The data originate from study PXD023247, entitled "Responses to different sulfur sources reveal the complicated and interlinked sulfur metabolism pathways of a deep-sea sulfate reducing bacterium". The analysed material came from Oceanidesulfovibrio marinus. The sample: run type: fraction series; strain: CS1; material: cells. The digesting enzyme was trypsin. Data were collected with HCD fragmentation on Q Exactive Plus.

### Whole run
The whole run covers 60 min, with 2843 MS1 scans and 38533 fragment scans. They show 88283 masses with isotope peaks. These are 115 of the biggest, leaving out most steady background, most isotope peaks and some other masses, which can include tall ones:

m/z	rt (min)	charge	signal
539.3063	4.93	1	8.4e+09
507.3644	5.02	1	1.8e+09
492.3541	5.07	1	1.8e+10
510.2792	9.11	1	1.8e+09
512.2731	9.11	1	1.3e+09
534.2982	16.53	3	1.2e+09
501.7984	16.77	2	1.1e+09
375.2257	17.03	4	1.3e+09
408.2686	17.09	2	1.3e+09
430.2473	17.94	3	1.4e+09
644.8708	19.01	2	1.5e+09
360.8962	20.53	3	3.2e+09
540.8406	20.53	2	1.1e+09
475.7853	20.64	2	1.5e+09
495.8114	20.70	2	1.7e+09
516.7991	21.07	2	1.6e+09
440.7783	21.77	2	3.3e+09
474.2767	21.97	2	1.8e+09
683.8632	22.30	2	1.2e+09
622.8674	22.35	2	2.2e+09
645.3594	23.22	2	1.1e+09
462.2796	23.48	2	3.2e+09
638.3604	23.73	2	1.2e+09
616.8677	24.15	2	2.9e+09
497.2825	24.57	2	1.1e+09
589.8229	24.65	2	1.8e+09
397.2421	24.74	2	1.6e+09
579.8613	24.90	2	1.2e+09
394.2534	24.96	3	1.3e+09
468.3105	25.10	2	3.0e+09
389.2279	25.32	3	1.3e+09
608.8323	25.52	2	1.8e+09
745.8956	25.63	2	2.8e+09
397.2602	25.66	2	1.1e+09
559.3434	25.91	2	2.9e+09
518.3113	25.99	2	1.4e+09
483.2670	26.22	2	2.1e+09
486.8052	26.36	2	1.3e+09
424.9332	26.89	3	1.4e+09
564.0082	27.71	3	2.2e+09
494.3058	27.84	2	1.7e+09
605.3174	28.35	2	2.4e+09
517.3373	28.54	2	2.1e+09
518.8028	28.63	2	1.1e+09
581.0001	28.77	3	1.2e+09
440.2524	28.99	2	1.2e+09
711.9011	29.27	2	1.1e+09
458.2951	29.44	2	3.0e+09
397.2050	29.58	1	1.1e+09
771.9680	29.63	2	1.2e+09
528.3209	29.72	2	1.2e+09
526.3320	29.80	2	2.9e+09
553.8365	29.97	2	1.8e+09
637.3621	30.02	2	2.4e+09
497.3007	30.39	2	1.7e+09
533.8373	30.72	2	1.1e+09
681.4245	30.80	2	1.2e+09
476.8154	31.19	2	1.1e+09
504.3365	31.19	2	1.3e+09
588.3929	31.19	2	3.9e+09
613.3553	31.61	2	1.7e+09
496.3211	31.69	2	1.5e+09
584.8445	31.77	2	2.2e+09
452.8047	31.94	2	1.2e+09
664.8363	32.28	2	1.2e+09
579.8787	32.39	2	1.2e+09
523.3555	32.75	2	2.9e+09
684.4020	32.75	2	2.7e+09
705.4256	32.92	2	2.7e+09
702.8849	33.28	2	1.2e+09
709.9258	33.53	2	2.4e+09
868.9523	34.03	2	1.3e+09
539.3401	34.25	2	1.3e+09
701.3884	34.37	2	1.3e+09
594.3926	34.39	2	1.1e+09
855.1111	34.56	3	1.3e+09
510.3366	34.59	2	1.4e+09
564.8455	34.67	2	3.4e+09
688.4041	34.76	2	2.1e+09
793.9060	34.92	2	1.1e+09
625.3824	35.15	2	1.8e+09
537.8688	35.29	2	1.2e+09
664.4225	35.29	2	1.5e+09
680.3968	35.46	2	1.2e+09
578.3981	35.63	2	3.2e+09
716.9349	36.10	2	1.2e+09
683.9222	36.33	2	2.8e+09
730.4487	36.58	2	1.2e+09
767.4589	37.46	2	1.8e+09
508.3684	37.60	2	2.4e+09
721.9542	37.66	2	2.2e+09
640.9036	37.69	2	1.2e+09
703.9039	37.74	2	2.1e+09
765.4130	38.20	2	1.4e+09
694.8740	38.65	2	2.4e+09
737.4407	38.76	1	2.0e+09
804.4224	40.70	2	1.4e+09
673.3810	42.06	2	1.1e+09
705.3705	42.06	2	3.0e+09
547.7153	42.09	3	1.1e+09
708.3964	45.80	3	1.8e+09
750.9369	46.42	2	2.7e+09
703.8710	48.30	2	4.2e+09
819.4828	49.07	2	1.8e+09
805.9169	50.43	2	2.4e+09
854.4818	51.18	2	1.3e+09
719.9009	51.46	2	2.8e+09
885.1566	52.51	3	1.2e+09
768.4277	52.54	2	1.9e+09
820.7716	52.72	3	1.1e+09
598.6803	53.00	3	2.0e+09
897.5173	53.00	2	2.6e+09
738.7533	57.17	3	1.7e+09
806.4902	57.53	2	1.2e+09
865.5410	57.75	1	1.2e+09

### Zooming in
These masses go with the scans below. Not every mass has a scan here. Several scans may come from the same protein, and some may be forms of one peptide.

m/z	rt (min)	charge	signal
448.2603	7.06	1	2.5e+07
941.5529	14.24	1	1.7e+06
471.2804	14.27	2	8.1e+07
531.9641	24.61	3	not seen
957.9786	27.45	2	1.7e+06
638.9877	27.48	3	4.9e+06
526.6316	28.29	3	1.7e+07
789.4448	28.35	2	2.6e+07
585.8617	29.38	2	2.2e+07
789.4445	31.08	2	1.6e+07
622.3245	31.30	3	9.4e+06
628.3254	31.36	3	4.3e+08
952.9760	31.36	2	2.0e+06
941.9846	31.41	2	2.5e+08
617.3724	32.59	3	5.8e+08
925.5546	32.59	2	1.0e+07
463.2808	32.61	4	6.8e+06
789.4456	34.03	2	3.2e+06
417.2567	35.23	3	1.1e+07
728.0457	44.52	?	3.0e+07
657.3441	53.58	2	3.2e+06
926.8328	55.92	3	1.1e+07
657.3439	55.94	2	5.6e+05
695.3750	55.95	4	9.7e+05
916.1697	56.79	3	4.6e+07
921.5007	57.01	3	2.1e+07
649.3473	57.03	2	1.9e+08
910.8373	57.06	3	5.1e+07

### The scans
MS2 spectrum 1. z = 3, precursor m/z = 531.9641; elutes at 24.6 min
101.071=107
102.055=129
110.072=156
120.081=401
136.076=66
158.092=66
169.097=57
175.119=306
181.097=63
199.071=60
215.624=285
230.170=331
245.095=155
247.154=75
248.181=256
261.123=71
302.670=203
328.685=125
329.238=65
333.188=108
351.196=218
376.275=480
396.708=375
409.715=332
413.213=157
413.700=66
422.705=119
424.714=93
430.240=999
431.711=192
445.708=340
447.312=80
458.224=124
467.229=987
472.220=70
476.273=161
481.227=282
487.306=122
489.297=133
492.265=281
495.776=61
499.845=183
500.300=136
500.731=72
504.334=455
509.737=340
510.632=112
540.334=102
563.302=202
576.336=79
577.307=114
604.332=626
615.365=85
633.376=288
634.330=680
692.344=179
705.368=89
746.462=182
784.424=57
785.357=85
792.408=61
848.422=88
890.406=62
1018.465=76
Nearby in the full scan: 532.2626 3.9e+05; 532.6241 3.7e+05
Top candidate: (+229.16)-VM(+15.99)QPM(+15.99)LEQK(+229.16), probability 0.99
From: Pyruvate:ferredoxin oxidoreductase (nifJ, A0ABX6NC80)
Fragment annotation: y(1) 376.275 | y(2) 504.334 | y(3) 633.376 | y(4) 746.462 | y(6)^2 495.776 | b(1) 329.238 | b(2) 476.273 | b(3) 604.332 | b(5) 848.422 | y(2)-17 487.306 | y(3)-18 615.365 | b(3)-64 540.334 | b(5)-64 784.424 | a(3) 576.336 | precursor-64^3 510.632 | imm. Q 101.071 | imm. E 102.055 | tag ion 230.170

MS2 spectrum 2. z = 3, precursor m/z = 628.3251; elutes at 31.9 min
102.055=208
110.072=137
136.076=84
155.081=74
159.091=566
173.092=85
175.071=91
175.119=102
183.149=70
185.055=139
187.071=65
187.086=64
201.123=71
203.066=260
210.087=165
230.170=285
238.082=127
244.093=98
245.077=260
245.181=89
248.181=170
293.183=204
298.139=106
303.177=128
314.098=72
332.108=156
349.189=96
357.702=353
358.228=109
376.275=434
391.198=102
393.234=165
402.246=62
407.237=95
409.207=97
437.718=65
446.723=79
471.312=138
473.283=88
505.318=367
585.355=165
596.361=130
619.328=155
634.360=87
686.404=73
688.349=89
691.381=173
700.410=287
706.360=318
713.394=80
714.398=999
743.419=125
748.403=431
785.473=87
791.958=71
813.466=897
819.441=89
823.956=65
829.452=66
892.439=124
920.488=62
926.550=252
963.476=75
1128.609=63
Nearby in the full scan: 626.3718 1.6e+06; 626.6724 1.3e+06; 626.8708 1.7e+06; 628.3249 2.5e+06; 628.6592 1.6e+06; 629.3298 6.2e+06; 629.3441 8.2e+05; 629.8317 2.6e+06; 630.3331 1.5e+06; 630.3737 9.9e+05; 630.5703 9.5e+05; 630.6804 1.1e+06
Top candidate: (+229.16)-YPESWATAGGEEK(+229.16), probability 0.99
From: Pyruvate:ferredoxin oxidoreductase (nifJ, A0ABX6NC80)
Fragment annotation: y(1) 376.275 | y(2) 505.318 | y(3) 634.360 | y(4) 691.381 | y(5) 748.403 | y(6) 819.441 | y(7) 920.488 | b(1) 393.234 | b(3) 619.328 | b(4) 706.360 | b(5) 892.439 | b(6) 963.476 | b(4)-18 688.349 | int(GGE) 244.093 | imm. E 102.055 | imm. Y 136.076 | imm. W 159.091 | tag ion 230.170

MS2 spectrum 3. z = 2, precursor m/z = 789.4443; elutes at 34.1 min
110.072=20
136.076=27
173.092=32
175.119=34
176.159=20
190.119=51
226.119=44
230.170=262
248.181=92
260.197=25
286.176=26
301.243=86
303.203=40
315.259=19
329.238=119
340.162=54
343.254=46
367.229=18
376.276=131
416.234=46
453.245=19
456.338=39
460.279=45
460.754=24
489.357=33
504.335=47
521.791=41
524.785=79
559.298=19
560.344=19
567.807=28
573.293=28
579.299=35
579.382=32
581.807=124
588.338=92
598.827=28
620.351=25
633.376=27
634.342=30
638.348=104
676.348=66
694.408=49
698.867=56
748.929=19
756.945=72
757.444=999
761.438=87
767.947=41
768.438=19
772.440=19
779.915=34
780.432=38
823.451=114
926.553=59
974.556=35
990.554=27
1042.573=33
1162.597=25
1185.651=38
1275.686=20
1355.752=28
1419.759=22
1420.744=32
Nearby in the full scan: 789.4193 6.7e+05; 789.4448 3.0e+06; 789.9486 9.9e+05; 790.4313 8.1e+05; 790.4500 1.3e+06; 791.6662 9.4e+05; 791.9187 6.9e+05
Compared with scan 1, the neutral mass is about 16.00 Da lighter. Recurring here: scan 1's b(1), y(1), y(2) and y(3). Shifted by that mass: scan 1's b(2) to 460.279, b(3) to 588.338.
Top candidate: (+229.16)-VMQPM(+15.99)LEQK(+229.16), probability 0.99
From: Pyruvate:ferredoxin oxidoreductase (nifJ, A0ABX6NC80)
Fragment annotation: y(1) 376.276 | y(2) 504.335 | y(3) 633.376 | y(6) 990.554 | b(1) 329.238 | b(2) 460.279 | b(3) 588.338 | y(6)-64 926.553 | y(8)-64 1185.651 | a(1) 301.243 | a(3) 560.344 | precursor-64^2 757.444 | precursor-18^2 780.432 | tag ion 230.170

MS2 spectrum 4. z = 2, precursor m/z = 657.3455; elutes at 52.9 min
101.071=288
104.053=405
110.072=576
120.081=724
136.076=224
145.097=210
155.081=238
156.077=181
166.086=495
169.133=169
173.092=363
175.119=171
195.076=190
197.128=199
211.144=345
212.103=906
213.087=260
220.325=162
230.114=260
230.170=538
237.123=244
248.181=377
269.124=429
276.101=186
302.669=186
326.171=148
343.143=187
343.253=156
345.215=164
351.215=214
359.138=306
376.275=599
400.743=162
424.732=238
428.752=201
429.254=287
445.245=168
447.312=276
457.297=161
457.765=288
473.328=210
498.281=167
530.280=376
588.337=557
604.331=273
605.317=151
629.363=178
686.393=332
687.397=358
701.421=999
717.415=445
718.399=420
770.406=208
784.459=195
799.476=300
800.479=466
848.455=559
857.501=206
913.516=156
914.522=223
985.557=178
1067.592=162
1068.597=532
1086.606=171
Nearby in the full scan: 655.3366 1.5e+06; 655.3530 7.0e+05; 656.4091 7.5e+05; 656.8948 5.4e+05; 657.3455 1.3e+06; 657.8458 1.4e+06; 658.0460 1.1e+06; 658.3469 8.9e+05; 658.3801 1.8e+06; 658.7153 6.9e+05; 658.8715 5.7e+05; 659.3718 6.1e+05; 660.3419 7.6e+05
Top candidate: (+229.16)-INMIM(+15.99)QTAF, probability 0.80; (+229.16)-INM(+15.99)IMQTAF, probability 0.15
The fragments leave the site open.
From: Pyruvate:ferredoxin oxidoreductase (nifJ, A0ABX6NC80)
Fragment annotation, assuming the first: y(1) 166.086 | y(2) 237.123 | b(1) 343.253 | b(2) 457.297 | b(3) 588.337 | b(4) 701.421 | b(5) 848.455 | b(5)-64 784.459 | imm. Q 101.071 | imm. M 104.053 | imm. F 120.081 | tag ion 230.170

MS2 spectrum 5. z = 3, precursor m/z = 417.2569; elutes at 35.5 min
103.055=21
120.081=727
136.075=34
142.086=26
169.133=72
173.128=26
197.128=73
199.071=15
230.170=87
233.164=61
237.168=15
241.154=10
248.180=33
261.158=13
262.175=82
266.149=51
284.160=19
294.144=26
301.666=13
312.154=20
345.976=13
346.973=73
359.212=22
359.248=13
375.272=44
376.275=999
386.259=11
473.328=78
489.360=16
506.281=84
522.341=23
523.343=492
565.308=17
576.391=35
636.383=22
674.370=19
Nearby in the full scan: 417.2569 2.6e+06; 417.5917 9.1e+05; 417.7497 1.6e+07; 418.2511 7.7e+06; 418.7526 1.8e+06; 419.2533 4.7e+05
Top candidate: (+229.16)-EFPASLK(+229.16), probability 0.98
From: Pyruvate:ferredoxin oxidoreductase (nifJ, A0ABX6NC80)
Fragment annotation: y(1) 376.275 | y(2) 489.360 | y(3) 576.391 | b(1) 359.212 | b(2) 506.281 | b(4) 674.370 | y(1)-17 359.248 | imm. F 120.081 | tag ion 230.170

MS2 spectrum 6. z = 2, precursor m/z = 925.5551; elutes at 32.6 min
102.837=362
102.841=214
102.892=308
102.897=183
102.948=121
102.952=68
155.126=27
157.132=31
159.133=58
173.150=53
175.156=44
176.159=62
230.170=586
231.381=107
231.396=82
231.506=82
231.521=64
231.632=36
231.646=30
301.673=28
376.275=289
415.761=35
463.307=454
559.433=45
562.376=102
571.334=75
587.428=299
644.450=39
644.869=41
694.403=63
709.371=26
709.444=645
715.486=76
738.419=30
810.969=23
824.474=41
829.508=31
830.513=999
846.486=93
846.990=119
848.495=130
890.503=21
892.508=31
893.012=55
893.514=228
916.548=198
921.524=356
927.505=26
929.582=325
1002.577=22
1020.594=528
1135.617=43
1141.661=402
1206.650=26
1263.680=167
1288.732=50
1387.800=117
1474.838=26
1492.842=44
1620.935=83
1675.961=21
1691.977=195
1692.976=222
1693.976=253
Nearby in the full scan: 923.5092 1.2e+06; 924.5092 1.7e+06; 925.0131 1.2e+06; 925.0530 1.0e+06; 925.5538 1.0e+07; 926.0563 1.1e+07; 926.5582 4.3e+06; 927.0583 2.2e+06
Top candidate: (+229.16)-K(+229.16)GADVPDFVSK(+229.16), probability 0.99
From: Pyruvate:ferredoxin oxidoreductase (nifJ, A0ABX6NC80)
Fragment annotation: y(1) 376.275 | y(2) 463.307 | y(3) 562.376 | y(4) 709.444 | y(5) 824.474 | y(6) 921.524 | y(7) 1020.594 | y(8) 1135.617 | y(9) 1206.650 | y(10) 1263.680 | b(1) 587.428 | b(2) 644.450 | b(3) 715.486 | b(4) 830.513 | b(5) 929.582 | b(7) 1141.661 | b(7)^2 571.334 | b(8) 1288.732 | b(8)^2 644.869 | b(9) 1387.800 | b(9)^2 694.403 | b(10) 1474.838 | y(7)-18 1002.577 | a(1) 559.433 | precursor-18^2 916.548 | tag ion 230.170

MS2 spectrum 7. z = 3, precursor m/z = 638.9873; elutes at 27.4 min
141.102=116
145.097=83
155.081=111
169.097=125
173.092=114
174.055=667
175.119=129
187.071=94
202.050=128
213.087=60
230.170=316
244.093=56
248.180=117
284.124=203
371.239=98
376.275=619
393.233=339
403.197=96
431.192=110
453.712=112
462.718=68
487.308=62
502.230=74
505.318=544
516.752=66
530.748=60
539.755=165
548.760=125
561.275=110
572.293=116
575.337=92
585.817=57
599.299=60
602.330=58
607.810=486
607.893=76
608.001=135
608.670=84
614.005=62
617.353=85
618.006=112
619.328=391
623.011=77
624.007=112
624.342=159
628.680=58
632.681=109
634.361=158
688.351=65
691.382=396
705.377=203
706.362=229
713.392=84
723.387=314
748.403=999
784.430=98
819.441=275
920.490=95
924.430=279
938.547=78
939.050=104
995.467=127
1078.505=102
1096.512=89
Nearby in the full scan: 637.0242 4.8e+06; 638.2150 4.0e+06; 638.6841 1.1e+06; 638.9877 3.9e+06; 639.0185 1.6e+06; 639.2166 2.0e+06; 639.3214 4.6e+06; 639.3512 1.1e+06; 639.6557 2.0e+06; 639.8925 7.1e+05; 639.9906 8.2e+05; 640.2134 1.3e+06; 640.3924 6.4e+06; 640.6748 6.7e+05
Against scan 2, this peptide measures about 31.99 Da heavier. Recurring here: scan 2's b(4), y(1), y(2), y(3), y(4), y(5), y(6) and y(7). Moved by the same mass: scan 2's b(5) to 924.430, b(6) to 995.467.
Top candidate: (+229.16)-YPESW(+31.99)ATAGGEEK(+229.16), probability 0.90
From: Pyruvate:ferredoxin oxidoreductase (nifJ, A0ABX6NC80)
Fragment annotation: y(1) 376.275 | y(2) 505.318 | y(3) 634.361 | y(4) 691.382 | y(5) 748.403 | y(6) 819.441 | y(7) 920.490 | b(1) 393.233 | b(3) 619.328 | b(4) 706.362 | b(5) 924.430 | b(6) 995.467 | b(7) 1096.512 | y(2)-18 487.308 | b(4)-18 688.351 | b(7)-18 1078.505 | int(AT-28) 145.097 | int(AT-18) 155.081 | int(AT) 173.092 | int(GE) 187.071 | int(GGE) 244.093 | tag ion 230.170

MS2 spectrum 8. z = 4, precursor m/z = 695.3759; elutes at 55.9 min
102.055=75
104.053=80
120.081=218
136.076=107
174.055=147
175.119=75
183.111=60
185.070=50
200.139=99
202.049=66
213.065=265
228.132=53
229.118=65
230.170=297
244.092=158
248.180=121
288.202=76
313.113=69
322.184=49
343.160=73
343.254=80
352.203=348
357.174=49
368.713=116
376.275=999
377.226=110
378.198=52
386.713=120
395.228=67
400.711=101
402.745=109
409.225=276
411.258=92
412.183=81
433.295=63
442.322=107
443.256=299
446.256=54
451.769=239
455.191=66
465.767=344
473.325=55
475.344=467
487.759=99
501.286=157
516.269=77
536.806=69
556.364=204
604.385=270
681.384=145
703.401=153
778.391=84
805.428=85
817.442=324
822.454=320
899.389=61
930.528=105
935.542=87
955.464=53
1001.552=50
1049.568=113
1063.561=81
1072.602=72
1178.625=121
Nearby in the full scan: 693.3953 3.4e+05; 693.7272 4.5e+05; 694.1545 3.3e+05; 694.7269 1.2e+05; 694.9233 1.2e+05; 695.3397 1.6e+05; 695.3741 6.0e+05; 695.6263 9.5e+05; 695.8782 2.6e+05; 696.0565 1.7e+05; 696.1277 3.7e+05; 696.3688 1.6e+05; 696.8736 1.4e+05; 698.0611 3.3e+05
Top candidate: (+229.16)-IVNM(+15.99)NIAAVDQSVENLW(+31.99)EVK(+229.16), probability 0.90
From: Pyruvate:ferredoxin oxidoreductase (nifJ, A0ABX6NC80)
Fragment annotation: y(1) 376.275 | y(2) 475.344 | y(3) 604.385 | y(4) 822.454 | y(5) 935.542 | y(7) 1178.625 | b(1) 343.254 | b(2) 442.322 | b(3) 556.364 | b(4) 703.401 | b(5) 817.442 | b(6) 930.528 | b(8) 1072.602 | y(4)-17 805.428 | int(VDQ) 343.160 | int(ENL) 357.174 | imm. E 102.055 | imm. M 104.053 | tag ion 230.170

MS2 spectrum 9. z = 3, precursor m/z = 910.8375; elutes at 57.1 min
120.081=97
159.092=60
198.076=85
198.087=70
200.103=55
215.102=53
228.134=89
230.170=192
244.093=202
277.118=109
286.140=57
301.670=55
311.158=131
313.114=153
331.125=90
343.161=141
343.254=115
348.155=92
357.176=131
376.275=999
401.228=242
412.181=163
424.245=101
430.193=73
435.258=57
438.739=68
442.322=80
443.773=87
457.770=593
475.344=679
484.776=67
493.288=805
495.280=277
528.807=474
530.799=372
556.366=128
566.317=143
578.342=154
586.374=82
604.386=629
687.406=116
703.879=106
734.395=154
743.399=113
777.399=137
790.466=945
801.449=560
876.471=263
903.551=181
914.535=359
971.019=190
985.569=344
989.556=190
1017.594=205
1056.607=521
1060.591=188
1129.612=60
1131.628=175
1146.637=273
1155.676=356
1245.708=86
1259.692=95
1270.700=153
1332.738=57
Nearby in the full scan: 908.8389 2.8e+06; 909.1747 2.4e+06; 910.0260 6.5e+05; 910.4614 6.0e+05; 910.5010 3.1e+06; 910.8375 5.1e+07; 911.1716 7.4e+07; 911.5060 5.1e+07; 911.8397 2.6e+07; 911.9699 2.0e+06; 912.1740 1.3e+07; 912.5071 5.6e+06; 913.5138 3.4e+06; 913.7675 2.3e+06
Relative to scan 8, the neutral mass is about 47.98 Da lighter. The peaks in common include scan 8's b(1), b(2), b(3), y(1), y(2) and y(3).
Top candidate: (+229.16)-IVNMNIAAVDQSVENLWEVK(+229.16), probability 0.99
From: Pyruvate:ferredoxin oxidoreductase (nifJ, A0ABX6NC80)
Fragment annotation: y(1) 376.275 | y(2) 475.344 | y(3) 604.386 | y(4) 790.466 | y(5) 903.551 | y(6) 1017.594 | y(7) 1146.637 | y(8) 1245.708 | y(9) 1332.738 | b(1) 343.254 | b(2) 442.322 | b(3) 556.366 | b(4) 687.406 | b(5) 801.449 | b(6) 914.535 | b(7) 985.569 | b(8) 1056.607 | b(9) 1155.676 | b(10) 1270.700 | y(3)-18 586.374 | y(7)-17 1129.612 | int(VD) 215.102 | int(NI) 228.134 | int(DQ) 244.093 | int(AVD) 286.140 | int(DQS-18) 313.114 | int(DQS) 331.125 | int(VDQ) 343.161 | int(ENL) 357.176 | int(VDQS) 430.193 | imm. W 159.092 | tag ion 230.170

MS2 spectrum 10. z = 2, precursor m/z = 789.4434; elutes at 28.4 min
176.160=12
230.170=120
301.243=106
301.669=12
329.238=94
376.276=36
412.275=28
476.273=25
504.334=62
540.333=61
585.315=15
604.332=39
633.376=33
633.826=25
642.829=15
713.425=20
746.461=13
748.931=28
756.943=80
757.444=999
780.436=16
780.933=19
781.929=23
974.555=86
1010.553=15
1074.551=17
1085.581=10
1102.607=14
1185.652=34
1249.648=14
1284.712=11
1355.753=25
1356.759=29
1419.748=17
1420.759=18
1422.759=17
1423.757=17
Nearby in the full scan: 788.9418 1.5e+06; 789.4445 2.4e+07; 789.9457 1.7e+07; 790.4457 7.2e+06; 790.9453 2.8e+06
Same precursor as scan 3, but 6 min earlier. A modification may sit on another residue here, which would move the fragments between the two sites. Shared peaks include scan 3's b(1), y(1), y(2) and y(3).
Top candidate: (+229.16)-VM(+15.99)QPMLEQK(+229.16), probability 0.99
From: Pyruvate:ferredoxin oxidoreductase (nifJ, A0ABX6NC80)
Fragment annotation: y(1) 376.276 | y(2) 504.334 | y(3) 633.376 | y(4) 746.461 | y(6) 974.555 | y(7) 1102.607 | y(8) 1249.648 | b(1) 329.238 | b(2) 476.273 | b(3) 604.332 | b(7) 1074.551 | y(7)-17 1085.581 | y(8)-64 1185.652 | b(2)-64 412.275 | b(3)-64 540.333 | b(7)-64 1010.553 | a(1) 301.243 | precursor-64^2 757.444 | precursor-18^2 780.436 | precursor-17^2 780.933 | tag ion 230.170

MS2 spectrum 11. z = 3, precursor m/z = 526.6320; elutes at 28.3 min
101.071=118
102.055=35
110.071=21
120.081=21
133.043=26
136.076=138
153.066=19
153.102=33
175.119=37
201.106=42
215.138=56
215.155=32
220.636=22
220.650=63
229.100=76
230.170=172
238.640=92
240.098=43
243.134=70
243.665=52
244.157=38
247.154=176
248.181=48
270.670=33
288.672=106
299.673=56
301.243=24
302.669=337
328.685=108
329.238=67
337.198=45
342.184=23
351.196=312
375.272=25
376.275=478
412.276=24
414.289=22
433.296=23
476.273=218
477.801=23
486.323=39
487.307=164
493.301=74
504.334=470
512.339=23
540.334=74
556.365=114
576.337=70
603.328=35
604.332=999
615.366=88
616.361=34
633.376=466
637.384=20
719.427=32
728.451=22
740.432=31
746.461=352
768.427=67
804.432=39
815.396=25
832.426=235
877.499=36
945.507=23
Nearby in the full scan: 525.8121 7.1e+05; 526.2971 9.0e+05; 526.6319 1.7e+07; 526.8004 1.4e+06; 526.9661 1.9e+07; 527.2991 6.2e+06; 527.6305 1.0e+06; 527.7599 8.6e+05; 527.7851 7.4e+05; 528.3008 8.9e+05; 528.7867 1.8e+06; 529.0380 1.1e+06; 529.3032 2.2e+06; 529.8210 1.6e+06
The same neutral mass as scan 3, in a different charge state, but 6 min earlier. A modification may sit on another residue here, which would move the fragments between the two sites. The peaks in common include scan 3's b(1), y(1), y(2) and y(3).
Top candidate: (+229.16)-VM(+15.99)QPMLEQK(+229.16), probability 0.99
From: Pyruvate:ferredoxin oxidoreductase (nifJ, A0ABX6NC80)
Fragment annotation: y(1) 376.275 | y(2) 504.334 | y(3) 633.376 | y(4) 746.461 | y(5) 877.499 | b(1) 329.238 | b(2) 476.273 | b(3) 604.332 | b(5) 832.426 | b(6) 945.507 | y(2)-18 486.323 | y(2)-17 487.307 | y(2)-17^2 244.157 | y(3)-18 615.366 | y(4)-18 728.451 | b(2)-64 412.276 | b(3)-64 540.334 | b(4)-64 637.384 | b(5)-64 768.427 | b(5)-17 815.396 | a(1) 301.243 | a(3) 576.337 | a(5) 804.432 | int(PM-28) 201.106 | int(LE-28) 215.138 | int(PM) 229.100 | int(LE) 243.134 | int(PML) 342.184 | imm. Q 101.071 | imm. E 102.055 | tag ion 230.170

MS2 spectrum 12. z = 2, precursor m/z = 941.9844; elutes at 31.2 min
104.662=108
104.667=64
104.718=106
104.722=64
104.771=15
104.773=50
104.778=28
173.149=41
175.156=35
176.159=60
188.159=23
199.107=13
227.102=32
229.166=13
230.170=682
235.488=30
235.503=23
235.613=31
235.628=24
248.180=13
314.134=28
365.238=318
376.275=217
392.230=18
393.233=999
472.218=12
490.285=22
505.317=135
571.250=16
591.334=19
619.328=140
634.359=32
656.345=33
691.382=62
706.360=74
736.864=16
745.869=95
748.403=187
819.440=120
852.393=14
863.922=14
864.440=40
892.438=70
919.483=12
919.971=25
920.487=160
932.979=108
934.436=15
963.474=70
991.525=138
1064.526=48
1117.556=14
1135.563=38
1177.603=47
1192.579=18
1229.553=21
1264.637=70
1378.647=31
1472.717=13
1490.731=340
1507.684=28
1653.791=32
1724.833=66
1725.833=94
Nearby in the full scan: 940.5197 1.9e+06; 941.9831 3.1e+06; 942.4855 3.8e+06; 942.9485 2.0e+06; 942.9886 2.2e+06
Same neutral mass as scan 2, in a different charge state. Recurring here: that scan's b(6), y(1), y(2), y(3), y(4), y(5), y(6) and y(7).
Top candidate: (+229.16)-YPESWATAGGEEK(+229.16), probability 0.99
From: Pyruvate:ferredoxin oxidoreductase (nifJ, A0ABX6NC80)
Fragment annotation: y(1) 376.275 | y(2) 505.317 | y(3) 634.359 | y(4) 691.382 | y(5) 748.403 | y(6) 819.440 | y(7) 920.487 | y(8) 991.525 | y(9) 1177.603 | y(10) 1264.637 | y(12) 1490.731 | y(12)^2 745.869 | b(1) 393.233 | b(2) 490.285 | b(3) 619.328 | b(4) 706.360 | b(5) 892.438 | b(6) 963.474 | b(7) 1064.526 | b(8) 1135.563 | b(9) 1192.579 | b(11) 1378.647 | b(12) 1507.684 | y(12)-18 1472.717 | y(12)-18^2 736.864 | b(8)-18 1117.556 | a(1) 365.238 | a(3) 591.334 | a(5) 864.440 | precursor-18^2 932.979 | int(PE-28) 199.107 | int(PE) 227.102 | int(PES) 314.134 | int(PESWA) 571.250 | tag ion 230.170

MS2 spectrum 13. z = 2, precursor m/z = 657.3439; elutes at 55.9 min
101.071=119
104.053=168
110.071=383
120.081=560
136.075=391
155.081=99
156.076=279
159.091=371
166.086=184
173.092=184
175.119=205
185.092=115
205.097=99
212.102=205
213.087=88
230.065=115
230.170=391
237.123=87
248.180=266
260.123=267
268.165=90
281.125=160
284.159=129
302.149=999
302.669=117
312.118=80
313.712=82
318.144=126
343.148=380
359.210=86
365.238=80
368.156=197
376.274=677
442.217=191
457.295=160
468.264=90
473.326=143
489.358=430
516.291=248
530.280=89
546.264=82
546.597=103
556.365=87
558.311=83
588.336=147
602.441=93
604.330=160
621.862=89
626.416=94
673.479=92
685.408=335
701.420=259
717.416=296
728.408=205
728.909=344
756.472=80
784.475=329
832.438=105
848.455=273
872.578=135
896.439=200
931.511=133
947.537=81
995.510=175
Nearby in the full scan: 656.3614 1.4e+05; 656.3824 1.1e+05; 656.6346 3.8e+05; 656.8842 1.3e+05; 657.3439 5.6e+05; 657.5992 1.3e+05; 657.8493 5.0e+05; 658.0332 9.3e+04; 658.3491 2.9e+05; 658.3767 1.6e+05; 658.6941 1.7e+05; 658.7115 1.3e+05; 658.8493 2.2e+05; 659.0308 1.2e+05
Top candidate: (+229.16)-INM(+15.99)IMQTAF, probability 0.80
From: Pyruvate:ferredoxin oxidoreductase (nifJ, A0ABX6NC80), if the peptide is right
Fragment annotation: y(1) 166.086 | y(2) 237.123 | b(2) 457.295 | b(3) 604.330 | b(4) 717.416 | b(5) 848.455 | imm. Q 101.071 | imm. M 104.053 | imm. F 120.081 | tag ion 230.170

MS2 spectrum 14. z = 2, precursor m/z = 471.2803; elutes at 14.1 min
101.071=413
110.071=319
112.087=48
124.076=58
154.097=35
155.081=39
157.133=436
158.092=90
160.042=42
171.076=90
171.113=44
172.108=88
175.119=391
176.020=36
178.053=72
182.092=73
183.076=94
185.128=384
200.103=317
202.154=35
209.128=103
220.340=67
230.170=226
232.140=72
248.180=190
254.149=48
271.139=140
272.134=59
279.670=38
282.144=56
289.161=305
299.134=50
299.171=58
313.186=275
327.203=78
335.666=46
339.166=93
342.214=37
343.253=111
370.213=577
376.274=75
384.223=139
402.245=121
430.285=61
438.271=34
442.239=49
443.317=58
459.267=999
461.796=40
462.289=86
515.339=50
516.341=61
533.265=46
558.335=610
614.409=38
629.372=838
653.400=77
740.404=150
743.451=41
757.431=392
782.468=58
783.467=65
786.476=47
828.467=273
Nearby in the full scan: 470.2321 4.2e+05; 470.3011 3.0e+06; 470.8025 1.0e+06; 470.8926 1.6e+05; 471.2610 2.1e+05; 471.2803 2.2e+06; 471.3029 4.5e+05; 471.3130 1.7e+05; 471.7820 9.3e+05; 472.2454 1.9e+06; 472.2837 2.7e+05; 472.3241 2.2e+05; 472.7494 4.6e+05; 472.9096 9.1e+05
Top candidate: IAQAVGLGGR, probability 0.99
From: Pyruvate:ferredoxin oxidoreductase (nifJ, A0ABX6NC80)
Fragment annotation: y(1) 175.119 | y(2) 232.140 | y(3) 289.161 | y(4) 402.245 | y(5) 459.267 | y(6) 558.335 | y(6)^2 279.670 | y(7) 629.372 | y(8) 757.431 | y(9) 828.467 | b(2) 185.128 | b(3) 313.186 | b(4) 384.223 | b(7) 653.400 | y(1)-17 158.092 | y(3)-17 272.134 | y(5)-17 442.239 | y(8)-17 740.404 | a(2) 157.133 | int(AV) 171.113 | int(AQ-28) 172.108 | int(AQ) 200.103 | int(AQA) 271.139 | int(QAV) 299.171 | int(VGLG) 327.203 | imm. Q 101.071 | imm. R-17 112.087

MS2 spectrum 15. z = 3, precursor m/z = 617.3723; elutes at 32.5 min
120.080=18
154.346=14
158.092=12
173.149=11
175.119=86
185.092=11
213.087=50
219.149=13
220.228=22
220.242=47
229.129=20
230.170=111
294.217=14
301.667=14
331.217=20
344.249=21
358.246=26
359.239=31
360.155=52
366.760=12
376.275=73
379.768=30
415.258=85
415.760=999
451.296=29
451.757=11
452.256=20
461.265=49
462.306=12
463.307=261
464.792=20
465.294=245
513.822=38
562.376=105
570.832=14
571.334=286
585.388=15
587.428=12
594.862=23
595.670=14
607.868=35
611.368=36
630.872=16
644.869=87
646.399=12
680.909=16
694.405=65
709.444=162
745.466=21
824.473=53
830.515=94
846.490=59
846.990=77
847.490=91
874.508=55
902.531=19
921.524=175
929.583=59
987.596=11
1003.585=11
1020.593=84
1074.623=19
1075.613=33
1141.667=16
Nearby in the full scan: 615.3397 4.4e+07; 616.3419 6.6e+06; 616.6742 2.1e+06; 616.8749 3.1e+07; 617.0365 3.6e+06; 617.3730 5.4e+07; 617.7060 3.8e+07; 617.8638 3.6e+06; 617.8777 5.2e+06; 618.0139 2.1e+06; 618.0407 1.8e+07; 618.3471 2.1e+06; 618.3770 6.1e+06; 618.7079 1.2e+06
Same neutral mass as scan 6, at another charge and at about the same time. Shared peaks include scan 6's b(9)^2, y(1), y(2), y(3), y(4), y(5), y(6) and y(7).
Top candidate: (+229.16)-K(+229.16)GADVPDFVSK(+229.16), probability 0.99
From: Pyruvate:ferredoxin oxidoreductase (nifJ, A0ABX6NC80)
Fragment annotation: y(1) 376.275 | y(2) 463.307 | y(3) 562.376 | y(4) 709.444 | y(5) 824.473 | y(6) 921.524 | y(6)^2 461.265 | y(7) 1020.593 | b(1) 587.428 | b(1)^2 294.217 | b(3)^2 358.246 | b(4) 830.515 | b(4)^2 415.760 | b(5) 929.583 | b(5)^2 465.294 | b(6)^2 513.822 | b(7) 1141.667 | b(7)^2 571.334 | b(8)^2 644.869 | b(9)^2 694.405 | y(6)-18^2 452.256 | precursor-18^3 611.368 | int(PD-28) 185.092 | int(PD) 213.087 | int(PDF) 360.155 | imm. F 120.080 | tag ion 230.170
Looks chimeric with: (+229.16)-TTLTVELAR (2+, m/z 616.87): y(1) 175.119 | y(3) 359.239 | b(4) 646.399 | b(5) 745.466 | b(6) 874.508 | y(8) 902.531 | b(7) 987.596

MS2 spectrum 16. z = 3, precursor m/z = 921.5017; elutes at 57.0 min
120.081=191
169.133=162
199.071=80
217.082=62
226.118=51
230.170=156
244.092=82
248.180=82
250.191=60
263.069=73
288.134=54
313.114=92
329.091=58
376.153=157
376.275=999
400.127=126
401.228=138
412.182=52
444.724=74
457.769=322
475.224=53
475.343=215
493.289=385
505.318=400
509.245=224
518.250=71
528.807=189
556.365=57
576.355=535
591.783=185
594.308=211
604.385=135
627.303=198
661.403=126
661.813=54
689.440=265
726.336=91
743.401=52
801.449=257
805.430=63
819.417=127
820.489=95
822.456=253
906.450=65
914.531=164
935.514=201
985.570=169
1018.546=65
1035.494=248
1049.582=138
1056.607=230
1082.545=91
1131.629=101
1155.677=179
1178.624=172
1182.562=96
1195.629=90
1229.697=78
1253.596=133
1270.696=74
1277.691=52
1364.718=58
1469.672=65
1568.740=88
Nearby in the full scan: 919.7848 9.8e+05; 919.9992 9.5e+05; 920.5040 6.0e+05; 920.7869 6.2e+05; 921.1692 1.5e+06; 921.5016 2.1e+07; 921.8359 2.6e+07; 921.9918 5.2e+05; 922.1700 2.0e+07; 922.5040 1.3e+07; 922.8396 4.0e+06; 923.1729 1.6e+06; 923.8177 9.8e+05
Relative to scan 8, this peptide measures about 15.99 Da lighter. Shared peaks include that scan's b(3), y(1), y(2), y(3), y(4) and y(7). Shifted by that mass: scan 8's b(5) to 801.449, b(6) to 914.531, b(8) to 1056.607.
Top candidate: (+229.16)-IVNMNIAAVDQSVENLW(+31.99)EVK(+229.16), probability 0.90
From: Pyruvate:ferredoxin oxidoreductase (nifJ, A0ABX6NC80)
Fragment annotation: y(1) 376.275 | y(2) 475.343 | y(3) 604.385 | y(4) 822.456 | y(6) 1049.582 | y(7) 1178.624 | y(8) 1277.691 | y(9) 1364.718 | b(3) 556.365 | b(5) 801.449 | b(6) 914.531 | b(7) 985.570 | b(8) 1056.607 | b(9) 1155.677 | b(10) 1270.696 | y(4)-17 805.430 | tag ion 230.170

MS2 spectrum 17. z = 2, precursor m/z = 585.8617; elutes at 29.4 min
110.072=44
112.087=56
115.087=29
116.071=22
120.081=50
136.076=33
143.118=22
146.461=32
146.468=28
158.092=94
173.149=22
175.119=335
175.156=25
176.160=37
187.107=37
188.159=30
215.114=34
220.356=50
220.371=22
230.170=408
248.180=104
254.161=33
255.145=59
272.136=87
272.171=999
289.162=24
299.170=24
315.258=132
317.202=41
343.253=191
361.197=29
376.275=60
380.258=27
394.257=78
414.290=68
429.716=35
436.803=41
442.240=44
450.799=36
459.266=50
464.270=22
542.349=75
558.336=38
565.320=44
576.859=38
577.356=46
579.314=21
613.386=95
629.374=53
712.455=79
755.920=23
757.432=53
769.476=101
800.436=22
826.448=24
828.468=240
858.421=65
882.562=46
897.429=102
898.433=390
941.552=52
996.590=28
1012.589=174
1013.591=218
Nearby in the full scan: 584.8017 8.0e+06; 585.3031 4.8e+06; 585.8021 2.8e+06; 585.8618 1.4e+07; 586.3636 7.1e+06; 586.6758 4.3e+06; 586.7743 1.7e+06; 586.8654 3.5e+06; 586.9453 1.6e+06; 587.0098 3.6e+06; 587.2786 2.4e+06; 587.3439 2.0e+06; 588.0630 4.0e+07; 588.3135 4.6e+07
Against scan 14, the neutral mass is about 229.16 Da heavier. Recurring here: scan 14's y(1), y(3), y(5), y(6), y(7), y(8) and y(9). Moved by the same mass: that scan's b(2) to 414.290, b(3) to 542.349, b(4) to 613.386, b(7) to 882.562.
Top candidate: (+229.16)-IAQAVGLGGR, probability 0.99
From: Pyruvate:ferredoxin oxidoreductase (nifJ, A0ABX6NC80)
Fragment annotation: y(1) 175.119 | y(3) 289.162 | y(5) 459.266 | y(6) 558.336 | y(7) 629.374 | y(8) 757.432 | y(9) 828.468 | b(1) 343.253 | b(2) 414.290 | b(3) 542.349 | b(4) 613.386 | b(5) 712.455 | b(6) 769.476 | b(7) 882.562 | y(1)-17 158.092 | y(2)-17 215.114 | y(3)-17 272.136 | y(5)-17 442.240 | a(1) 315.258 | precursor-18^2 576.859 | int(QAV) 299.170 | imm. R-17 112.087 | tag ion 230.170 | precursor-18^2 M+1 577.356

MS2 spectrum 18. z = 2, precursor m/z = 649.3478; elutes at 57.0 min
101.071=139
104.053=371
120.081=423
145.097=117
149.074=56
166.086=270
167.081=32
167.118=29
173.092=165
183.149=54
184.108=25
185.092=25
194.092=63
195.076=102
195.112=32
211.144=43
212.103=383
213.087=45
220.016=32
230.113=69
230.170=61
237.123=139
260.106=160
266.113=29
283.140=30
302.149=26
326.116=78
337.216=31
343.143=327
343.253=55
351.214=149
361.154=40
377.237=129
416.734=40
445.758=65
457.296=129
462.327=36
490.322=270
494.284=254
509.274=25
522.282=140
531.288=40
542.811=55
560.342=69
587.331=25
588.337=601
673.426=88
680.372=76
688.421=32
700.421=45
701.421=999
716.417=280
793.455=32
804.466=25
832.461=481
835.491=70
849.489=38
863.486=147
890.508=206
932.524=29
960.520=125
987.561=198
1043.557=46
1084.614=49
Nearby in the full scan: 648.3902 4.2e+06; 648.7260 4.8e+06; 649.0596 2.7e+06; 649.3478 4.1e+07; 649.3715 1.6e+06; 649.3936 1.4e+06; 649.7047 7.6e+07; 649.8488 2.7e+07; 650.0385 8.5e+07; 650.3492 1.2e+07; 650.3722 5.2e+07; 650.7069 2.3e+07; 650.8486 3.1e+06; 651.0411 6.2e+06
Top candidate: (+229.16)-INMIMQTAF, probability 0.99
From: Pyruvate:ferredoxin oxidoreductase (nifJ, A0ABX6NC80)
Fragment annotation: y(1) 166.086 | y(2) 237.123 | b(1) 343.253 | b(2) 457.296 | b(3) 588.337 | b(4) 701.421 | b(5) 832.461 | b(6) 960.520 | b(7)-18 1043.557 | a(3) 560.342 | a(4) 673.426 | a(5) 804.466 | a(6) 932.524 | int(TA-28) 145.097 | int(TA) 173.092 | int(QT-18) 212.103 | int(QT) 230.113 | int(MQ) 260.106 | int(MQT-18) 343.143 | int(MQT) 361.154 | imm. Q 101.071 | imm. M 104.053 | imm. F 120.081 | tag ion 230.170

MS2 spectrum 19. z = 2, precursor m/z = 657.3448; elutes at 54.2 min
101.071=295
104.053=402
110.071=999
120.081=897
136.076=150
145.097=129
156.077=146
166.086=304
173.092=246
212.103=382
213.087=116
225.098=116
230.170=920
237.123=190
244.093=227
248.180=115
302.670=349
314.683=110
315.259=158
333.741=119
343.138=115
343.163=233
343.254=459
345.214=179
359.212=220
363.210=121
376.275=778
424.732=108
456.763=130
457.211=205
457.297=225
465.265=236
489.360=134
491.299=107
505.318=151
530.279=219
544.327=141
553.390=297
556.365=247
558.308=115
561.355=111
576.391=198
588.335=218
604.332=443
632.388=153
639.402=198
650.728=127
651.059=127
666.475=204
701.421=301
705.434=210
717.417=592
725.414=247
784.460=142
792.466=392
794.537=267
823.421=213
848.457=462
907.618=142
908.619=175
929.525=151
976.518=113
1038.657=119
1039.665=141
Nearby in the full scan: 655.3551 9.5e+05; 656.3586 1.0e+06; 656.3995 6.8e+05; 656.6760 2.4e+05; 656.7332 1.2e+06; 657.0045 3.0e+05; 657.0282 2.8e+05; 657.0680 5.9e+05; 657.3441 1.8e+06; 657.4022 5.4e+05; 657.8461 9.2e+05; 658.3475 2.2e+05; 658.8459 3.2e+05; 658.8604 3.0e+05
Against scan 18, the neutral mass is about 15.99 Da heavier. Shared peaks include scan 18's b(1), b(2), y(1) and y(2). Moved by the same mass: that scan's b(3) to 604.332, b(4) to 717.417, b(5) to 848.457, b(6) to 976.518.
Top candidate: (+229.16)-INM(+15.99)IMQTAF, probability 0.99
From: Pyruvate:ferredoxin oxidoreductase (nifJ, A0ABX6NC80)
Fragment annotation: y(1) 166.086 | y(2) 237.123 | b(1) 343.254 | b(2) 457.297 | b(3) 604.332 | b(4) 717.417 | b(5) 848.457 | b(6) 976.518 | b(5)-64 784.460 | a(1) 315.259 | imm. Q 101.071 | imm. M 104.053 | imm. F 120.081 | tag ion 230.170

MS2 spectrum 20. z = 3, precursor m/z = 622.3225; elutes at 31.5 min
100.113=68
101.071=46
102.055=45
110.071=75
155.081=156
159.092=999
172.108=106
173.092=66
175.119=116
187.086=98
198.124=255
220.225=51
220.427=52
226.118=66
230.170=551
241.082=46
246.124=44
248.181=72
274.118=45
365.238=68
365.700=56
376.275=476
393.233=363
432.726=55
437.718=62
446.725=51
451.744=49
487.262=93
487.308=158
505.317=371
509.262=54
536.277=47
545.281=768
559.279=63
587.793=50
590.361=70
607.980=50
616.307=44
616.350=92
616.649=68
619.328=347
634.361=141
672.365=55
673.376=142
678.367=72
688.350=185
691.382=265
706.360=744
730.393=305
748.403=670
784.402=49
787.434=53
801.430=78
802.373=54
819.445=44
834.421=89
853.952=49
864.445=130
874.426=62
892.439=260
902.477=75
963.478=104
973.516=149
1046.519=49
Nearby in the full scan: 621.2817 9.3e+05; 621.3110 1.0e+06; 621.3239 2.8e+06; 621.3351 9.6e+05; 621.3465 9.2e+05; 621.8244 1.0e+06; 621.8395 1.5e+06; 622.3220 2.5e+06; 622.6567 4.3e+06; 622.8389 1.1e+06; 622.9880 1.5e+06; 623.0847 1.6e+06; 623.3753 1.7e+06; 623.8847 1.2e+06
Relative to scan 2, this peptide measures about 18.01 Da lighter. The peaks in common include that scan's b(5), b(6), y(1), y(2), y(3), y(4), y(5) and y(6). Shifted by that mass: scan 2's y(7) to 902.477.
Top candidate: (+229.16)-YPESWAT(-18.01)AGGEEK(+229.16), probability 0.85
From: Pyruvate:ferredoxin oxidoreductase (nifJ, A0ABX6NC80)
Fragment annotation: y(1) 376.275 | y(2) 505.317 | y(3) 634.361 | y(4) 691.382 | y(5) 748.403 | y(6) 819.445 | y(7) 902.477 | y(7)^2 451.744 | y(8) 973.516 | y(8)^2 487.262 | b(1) 393.233 | b(3) 619.328 | b(4) 706.360 | b(5) 892.439 | b(6) 963.478 | b(7) 1046.519 | y(2)-18 487.308 | y(3)-18 616.350 | y(4)-18 673.376 | y(5)-18 730.393 | y(5)-18^2 365.700 | y(6)-18 801.430 | b(5)-18 874.426 | a(1) 365.238 | a(4) 678.367 | a(5) 864.445 | precursor-17^3 616.649 | int(AT(-18.01)) 155.081 | int(AT(-18.01)A) 226.118 | int(SW-28) 246.124 | int(SW) 274.118 | imm. E 102.055 | imm. W 159.092 | tag ion 230.170

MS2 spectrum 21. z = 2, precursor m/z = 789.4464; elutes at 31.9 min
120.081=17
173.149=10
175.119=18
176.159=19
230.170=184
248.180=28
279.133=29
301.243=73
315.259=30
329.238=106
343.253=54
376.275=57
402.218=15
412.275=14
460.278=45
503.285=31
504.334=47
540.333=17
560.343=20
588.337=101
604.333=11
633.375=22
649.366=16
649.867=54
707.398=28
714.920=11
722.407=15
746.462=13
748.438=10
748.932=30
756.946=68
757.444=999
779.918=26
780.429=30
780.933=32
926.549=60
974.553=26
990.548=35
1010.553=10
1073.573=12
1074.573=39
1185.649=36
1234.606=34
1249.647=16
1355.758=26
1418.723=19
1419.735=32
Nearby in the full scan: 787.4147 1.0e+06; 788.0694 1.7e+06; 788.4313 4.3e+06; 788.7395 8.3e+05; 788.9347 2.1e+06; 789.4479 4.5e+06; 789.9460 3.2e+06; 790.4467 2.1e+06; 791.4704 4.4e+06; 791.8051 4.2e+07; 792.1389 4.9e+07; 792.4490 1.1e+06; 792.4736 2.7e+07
The same neutral mass as scan 11, in a different charge state, but 4 min later. A modification may sit on another residue here, which would move the fragments between the two sites. Recurring here: scan 11's b(1), y(1), y(2), y(3) and y(4).
Top candidate: (+229.16)-VMQPM(+15.99)LEQK(+229.16), probability 0.99
From: Pyruvate:ferredoxin oxidoreductase (nifJ, A0ABX6NC80)
Fragment annotation: y(1) 376.275 | y(2) 504.334 | y(3) 633.375 | y(4) 746.462 | y(6) 990.548 | y(8) 1249.647 | b(1) 329.238 | b(2) 460.278 | b(3) 588.337 | y(6)-64 926.549 | y(8)-64 1185.649 | b(7)-64 1010.553 | a(1) 301.243 | a(3) 560.343 | precursor-64^2 757.444 | precursor-17^2 780.933 | tag ion 230.170

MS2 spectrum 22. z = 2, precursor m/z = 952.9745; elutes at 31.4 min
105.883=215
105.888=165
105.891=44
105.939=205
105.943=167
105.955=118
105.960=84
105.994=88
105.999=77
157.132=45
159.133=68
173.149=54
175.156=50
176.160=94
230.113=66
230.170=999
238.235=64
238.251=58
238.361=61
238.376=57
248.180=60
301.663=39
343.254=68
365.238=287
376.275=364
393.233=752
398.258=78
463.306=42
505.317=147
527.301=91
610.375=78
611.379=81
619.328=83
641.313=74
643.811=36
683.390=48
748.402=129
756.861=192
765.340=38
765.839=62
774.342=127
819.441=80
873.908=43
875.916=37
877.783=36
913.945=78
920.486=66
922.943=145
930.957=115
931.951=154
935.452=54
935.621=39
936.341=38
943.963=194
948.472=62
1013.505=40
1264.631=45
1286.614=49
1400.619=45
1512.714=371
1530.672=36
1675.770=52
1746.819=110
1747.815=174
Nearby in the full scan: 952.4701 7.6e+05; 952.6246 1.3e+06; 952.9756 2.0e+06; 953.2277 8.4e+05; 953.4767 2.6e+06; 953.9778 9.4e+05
Top candidate: no reliable match

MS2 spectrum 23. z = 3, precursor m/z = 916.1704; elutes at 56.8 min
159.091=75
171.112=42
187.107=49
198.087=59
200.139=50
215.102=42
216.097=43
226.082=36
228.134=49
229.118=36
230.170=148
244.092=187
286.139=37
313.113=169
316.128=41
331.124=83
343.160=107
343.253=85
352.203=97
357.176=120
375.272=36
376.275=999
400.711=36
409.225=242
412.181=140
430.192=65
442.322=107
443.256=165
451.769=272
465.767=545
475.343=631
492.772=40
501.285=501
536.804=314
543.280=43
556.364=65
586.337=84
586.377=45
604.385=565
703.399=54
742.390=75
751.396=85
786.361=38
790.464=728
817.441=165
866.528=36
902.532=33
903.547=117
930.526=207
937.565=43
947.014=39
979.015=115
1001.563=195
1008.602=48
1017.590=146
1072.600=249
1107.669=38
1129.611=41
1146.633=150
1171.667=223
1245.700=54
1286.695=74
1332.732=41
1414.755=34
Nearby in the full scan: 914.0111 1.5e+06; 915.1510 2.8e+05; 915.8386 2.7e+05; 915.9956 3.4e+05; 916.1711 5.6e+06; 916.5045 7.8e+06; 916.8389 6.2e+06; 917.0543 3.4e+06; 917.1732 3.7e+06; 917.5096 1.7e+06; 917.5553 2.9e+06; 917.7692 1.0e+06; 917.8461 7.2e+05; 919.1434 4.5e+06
Relative to scan 9, the neutral mass is about 16.00 Da heavier. The peaks in common include scan 9's y(2), y(3), y(4), y(5), y(6), y(7), y(8) and y(9). Shifted by that mass: that scan's b(4) to 703.399, b(5) to 817.441, b(6) to 930.526, b(7) to 1001.563, b(8) to 1072.600.
Top candidate: (+229.16)-IVNM(+15.99)NIAAVDQSVENLWEVK(+229.16), probability 0.99
From: Pyruvate:ferredoxin oxidoreductase (nifJ, A0ABX6NC80)
Fragment annotation: y(1) 376.275 | y(2) 475.343 | y(3) 604.385 | y(4) 790.464 | y(5) 903.547 | y(6) 1017.590 | y(7) 1146.633 | y(8) 1245.700 | y(9) 1332.732 | b(1) 343.253 | b(2) 442.322 | b(3) 556.364 | b(4) 703.399 | b(5) 817.441 | b(6) 930.526 | b(7) 1001.563 | b(8) 1072.600 | b(9) 1171.667 | b(10) 1286.695 | b(11) 1414.755 | y(3)-18 586.377 | y(7)-17 1129.611 | b(6)-64 866.528 | b(7)-64 937.565 | b(8)-64 1008.602 | b(9)-64 1107.669 | a(6) 902.532 | int(AV) 171.112 | int(SV) 187.107 | int(QS-18) 198.087 | int(NI-28) 200.139 | int(VD) 215.102 | int(QS) 216.097 | int(NI) 228.134 | int(VE) 229.118 | int(DQ) 244.092 | int(AVD) 286.139 | int(DQS-18) 313.113 | int(WE) 316.128 | int(DQS) 331.124 | int(VDQ) 343.160 | int(ENL) 357.176 | int(VDQS) 430.192 | imm. W 159.091 | tag ion 230.170

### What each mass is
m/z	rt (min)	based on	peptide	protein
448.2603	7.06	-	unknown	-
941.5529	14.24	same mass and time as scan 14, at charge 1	IAQAVGLGGR	nifJ
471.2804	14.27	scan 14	IAQAVGLGGR	nifJ
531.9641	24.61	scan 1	(+229.16)-VM(+15.99)QPM(+15.99)LEQK(+229.16)	nifJ
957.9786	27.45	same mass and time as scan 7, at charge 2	(+229.16)-YPESW(+31.99)ATAGGEEK(+229.16)	nifJ
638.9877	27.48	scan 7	(+229.16)-YPESW(+31.99)ATAGGEEK(+229.16)	nifJ
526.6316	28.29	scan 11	(+229.16)-VM(+15.99)QPMLEQK(+229.16)	nifJ
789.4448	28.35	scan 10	(+229.16)-VM(+15.99)QPMLEQK(+229.16)	nifJ
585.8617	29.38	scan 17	(+229.16)-IAQAVGLGGR	nifJ
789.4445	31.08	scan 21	(+229.16)-VMQPM(+15.99)LEQK(+229.16)	nifJ
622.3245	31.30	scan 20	(+229.16)-YPESWAT(-18.01)AGGEEK(+229.16)	nifJ
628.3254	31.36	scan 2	(+229.16)-YPESWATAGGEEK(+229.16)	nifJ
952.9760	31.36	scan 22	unknown	-
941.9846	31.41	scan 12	(+229.16)-YPESWATAGGEEK(+229.16)	nifJ
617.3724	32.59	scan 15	(+229.16)-K(+229.16)GADVPDFVSK(+229.16)	nifJ
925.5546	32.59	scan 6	(+229.16)-K(+229.16)GADVPDFVSK(+229.16)	nifJ
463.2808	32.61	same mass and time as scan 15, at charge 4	(+229.16)-K(+229.16)GADVPDFVSK(+229.16)	nifJ
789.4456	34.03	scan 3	(+229.16)-VMQPM(+15.99)LEQK(+229.16)	nifJ
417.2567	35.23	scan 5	(+229.16)-EFPASLK(+229.16)	nifJ
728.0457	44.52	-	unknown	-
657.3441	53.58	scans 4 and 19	(+229.16)-INM(+15.99)IMQTAF	nifJ
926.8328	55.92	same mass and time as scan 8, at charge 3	(+229.16)-IVNM(+15.99)NIAAVDQSVENLW(+31.99)EVK(+229.16)	nifJ
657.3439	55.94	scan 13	(+229.16)-INM(+15.99)IMQTAF (uncertain)	nifJ, if the peptide is right
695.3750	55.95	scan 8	(+229.16)-IVNM(+15.99)NIAAVDQSVENLW(+31.99)EVK(+229.16)	nifJ
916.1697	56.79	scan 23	(+229.16)-IVNM(+15.99)NIAAVDQSVENLWEVK(+229.16)	nifJ
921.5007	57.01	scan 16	(+229.16)-IVNMNIAAVDQSVENLW(+31.99)EVK(+229.16)	nifJ
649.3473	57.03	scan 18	(+229.16)-INMIMQTAF	nifJ
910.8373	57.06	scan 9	(+229.16)-IVNMNIAAVDQSVENLWEVK(+229.16)	nifJ

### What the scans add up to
- Scans 1, 2, 3, 4, 5, 6, 7, 8, 9, 10, 11, 12, 14, 15, 16, 17, 18, 19, 20, 21 and 23: 7 peptides of Pyruvate:ferredoxin oxidoreductase (nifJ, A0ABX6NC80). These scans cover residues 522-528, 546-564 and 595-647 of its 1219 residues. Scan 13 may belong here too.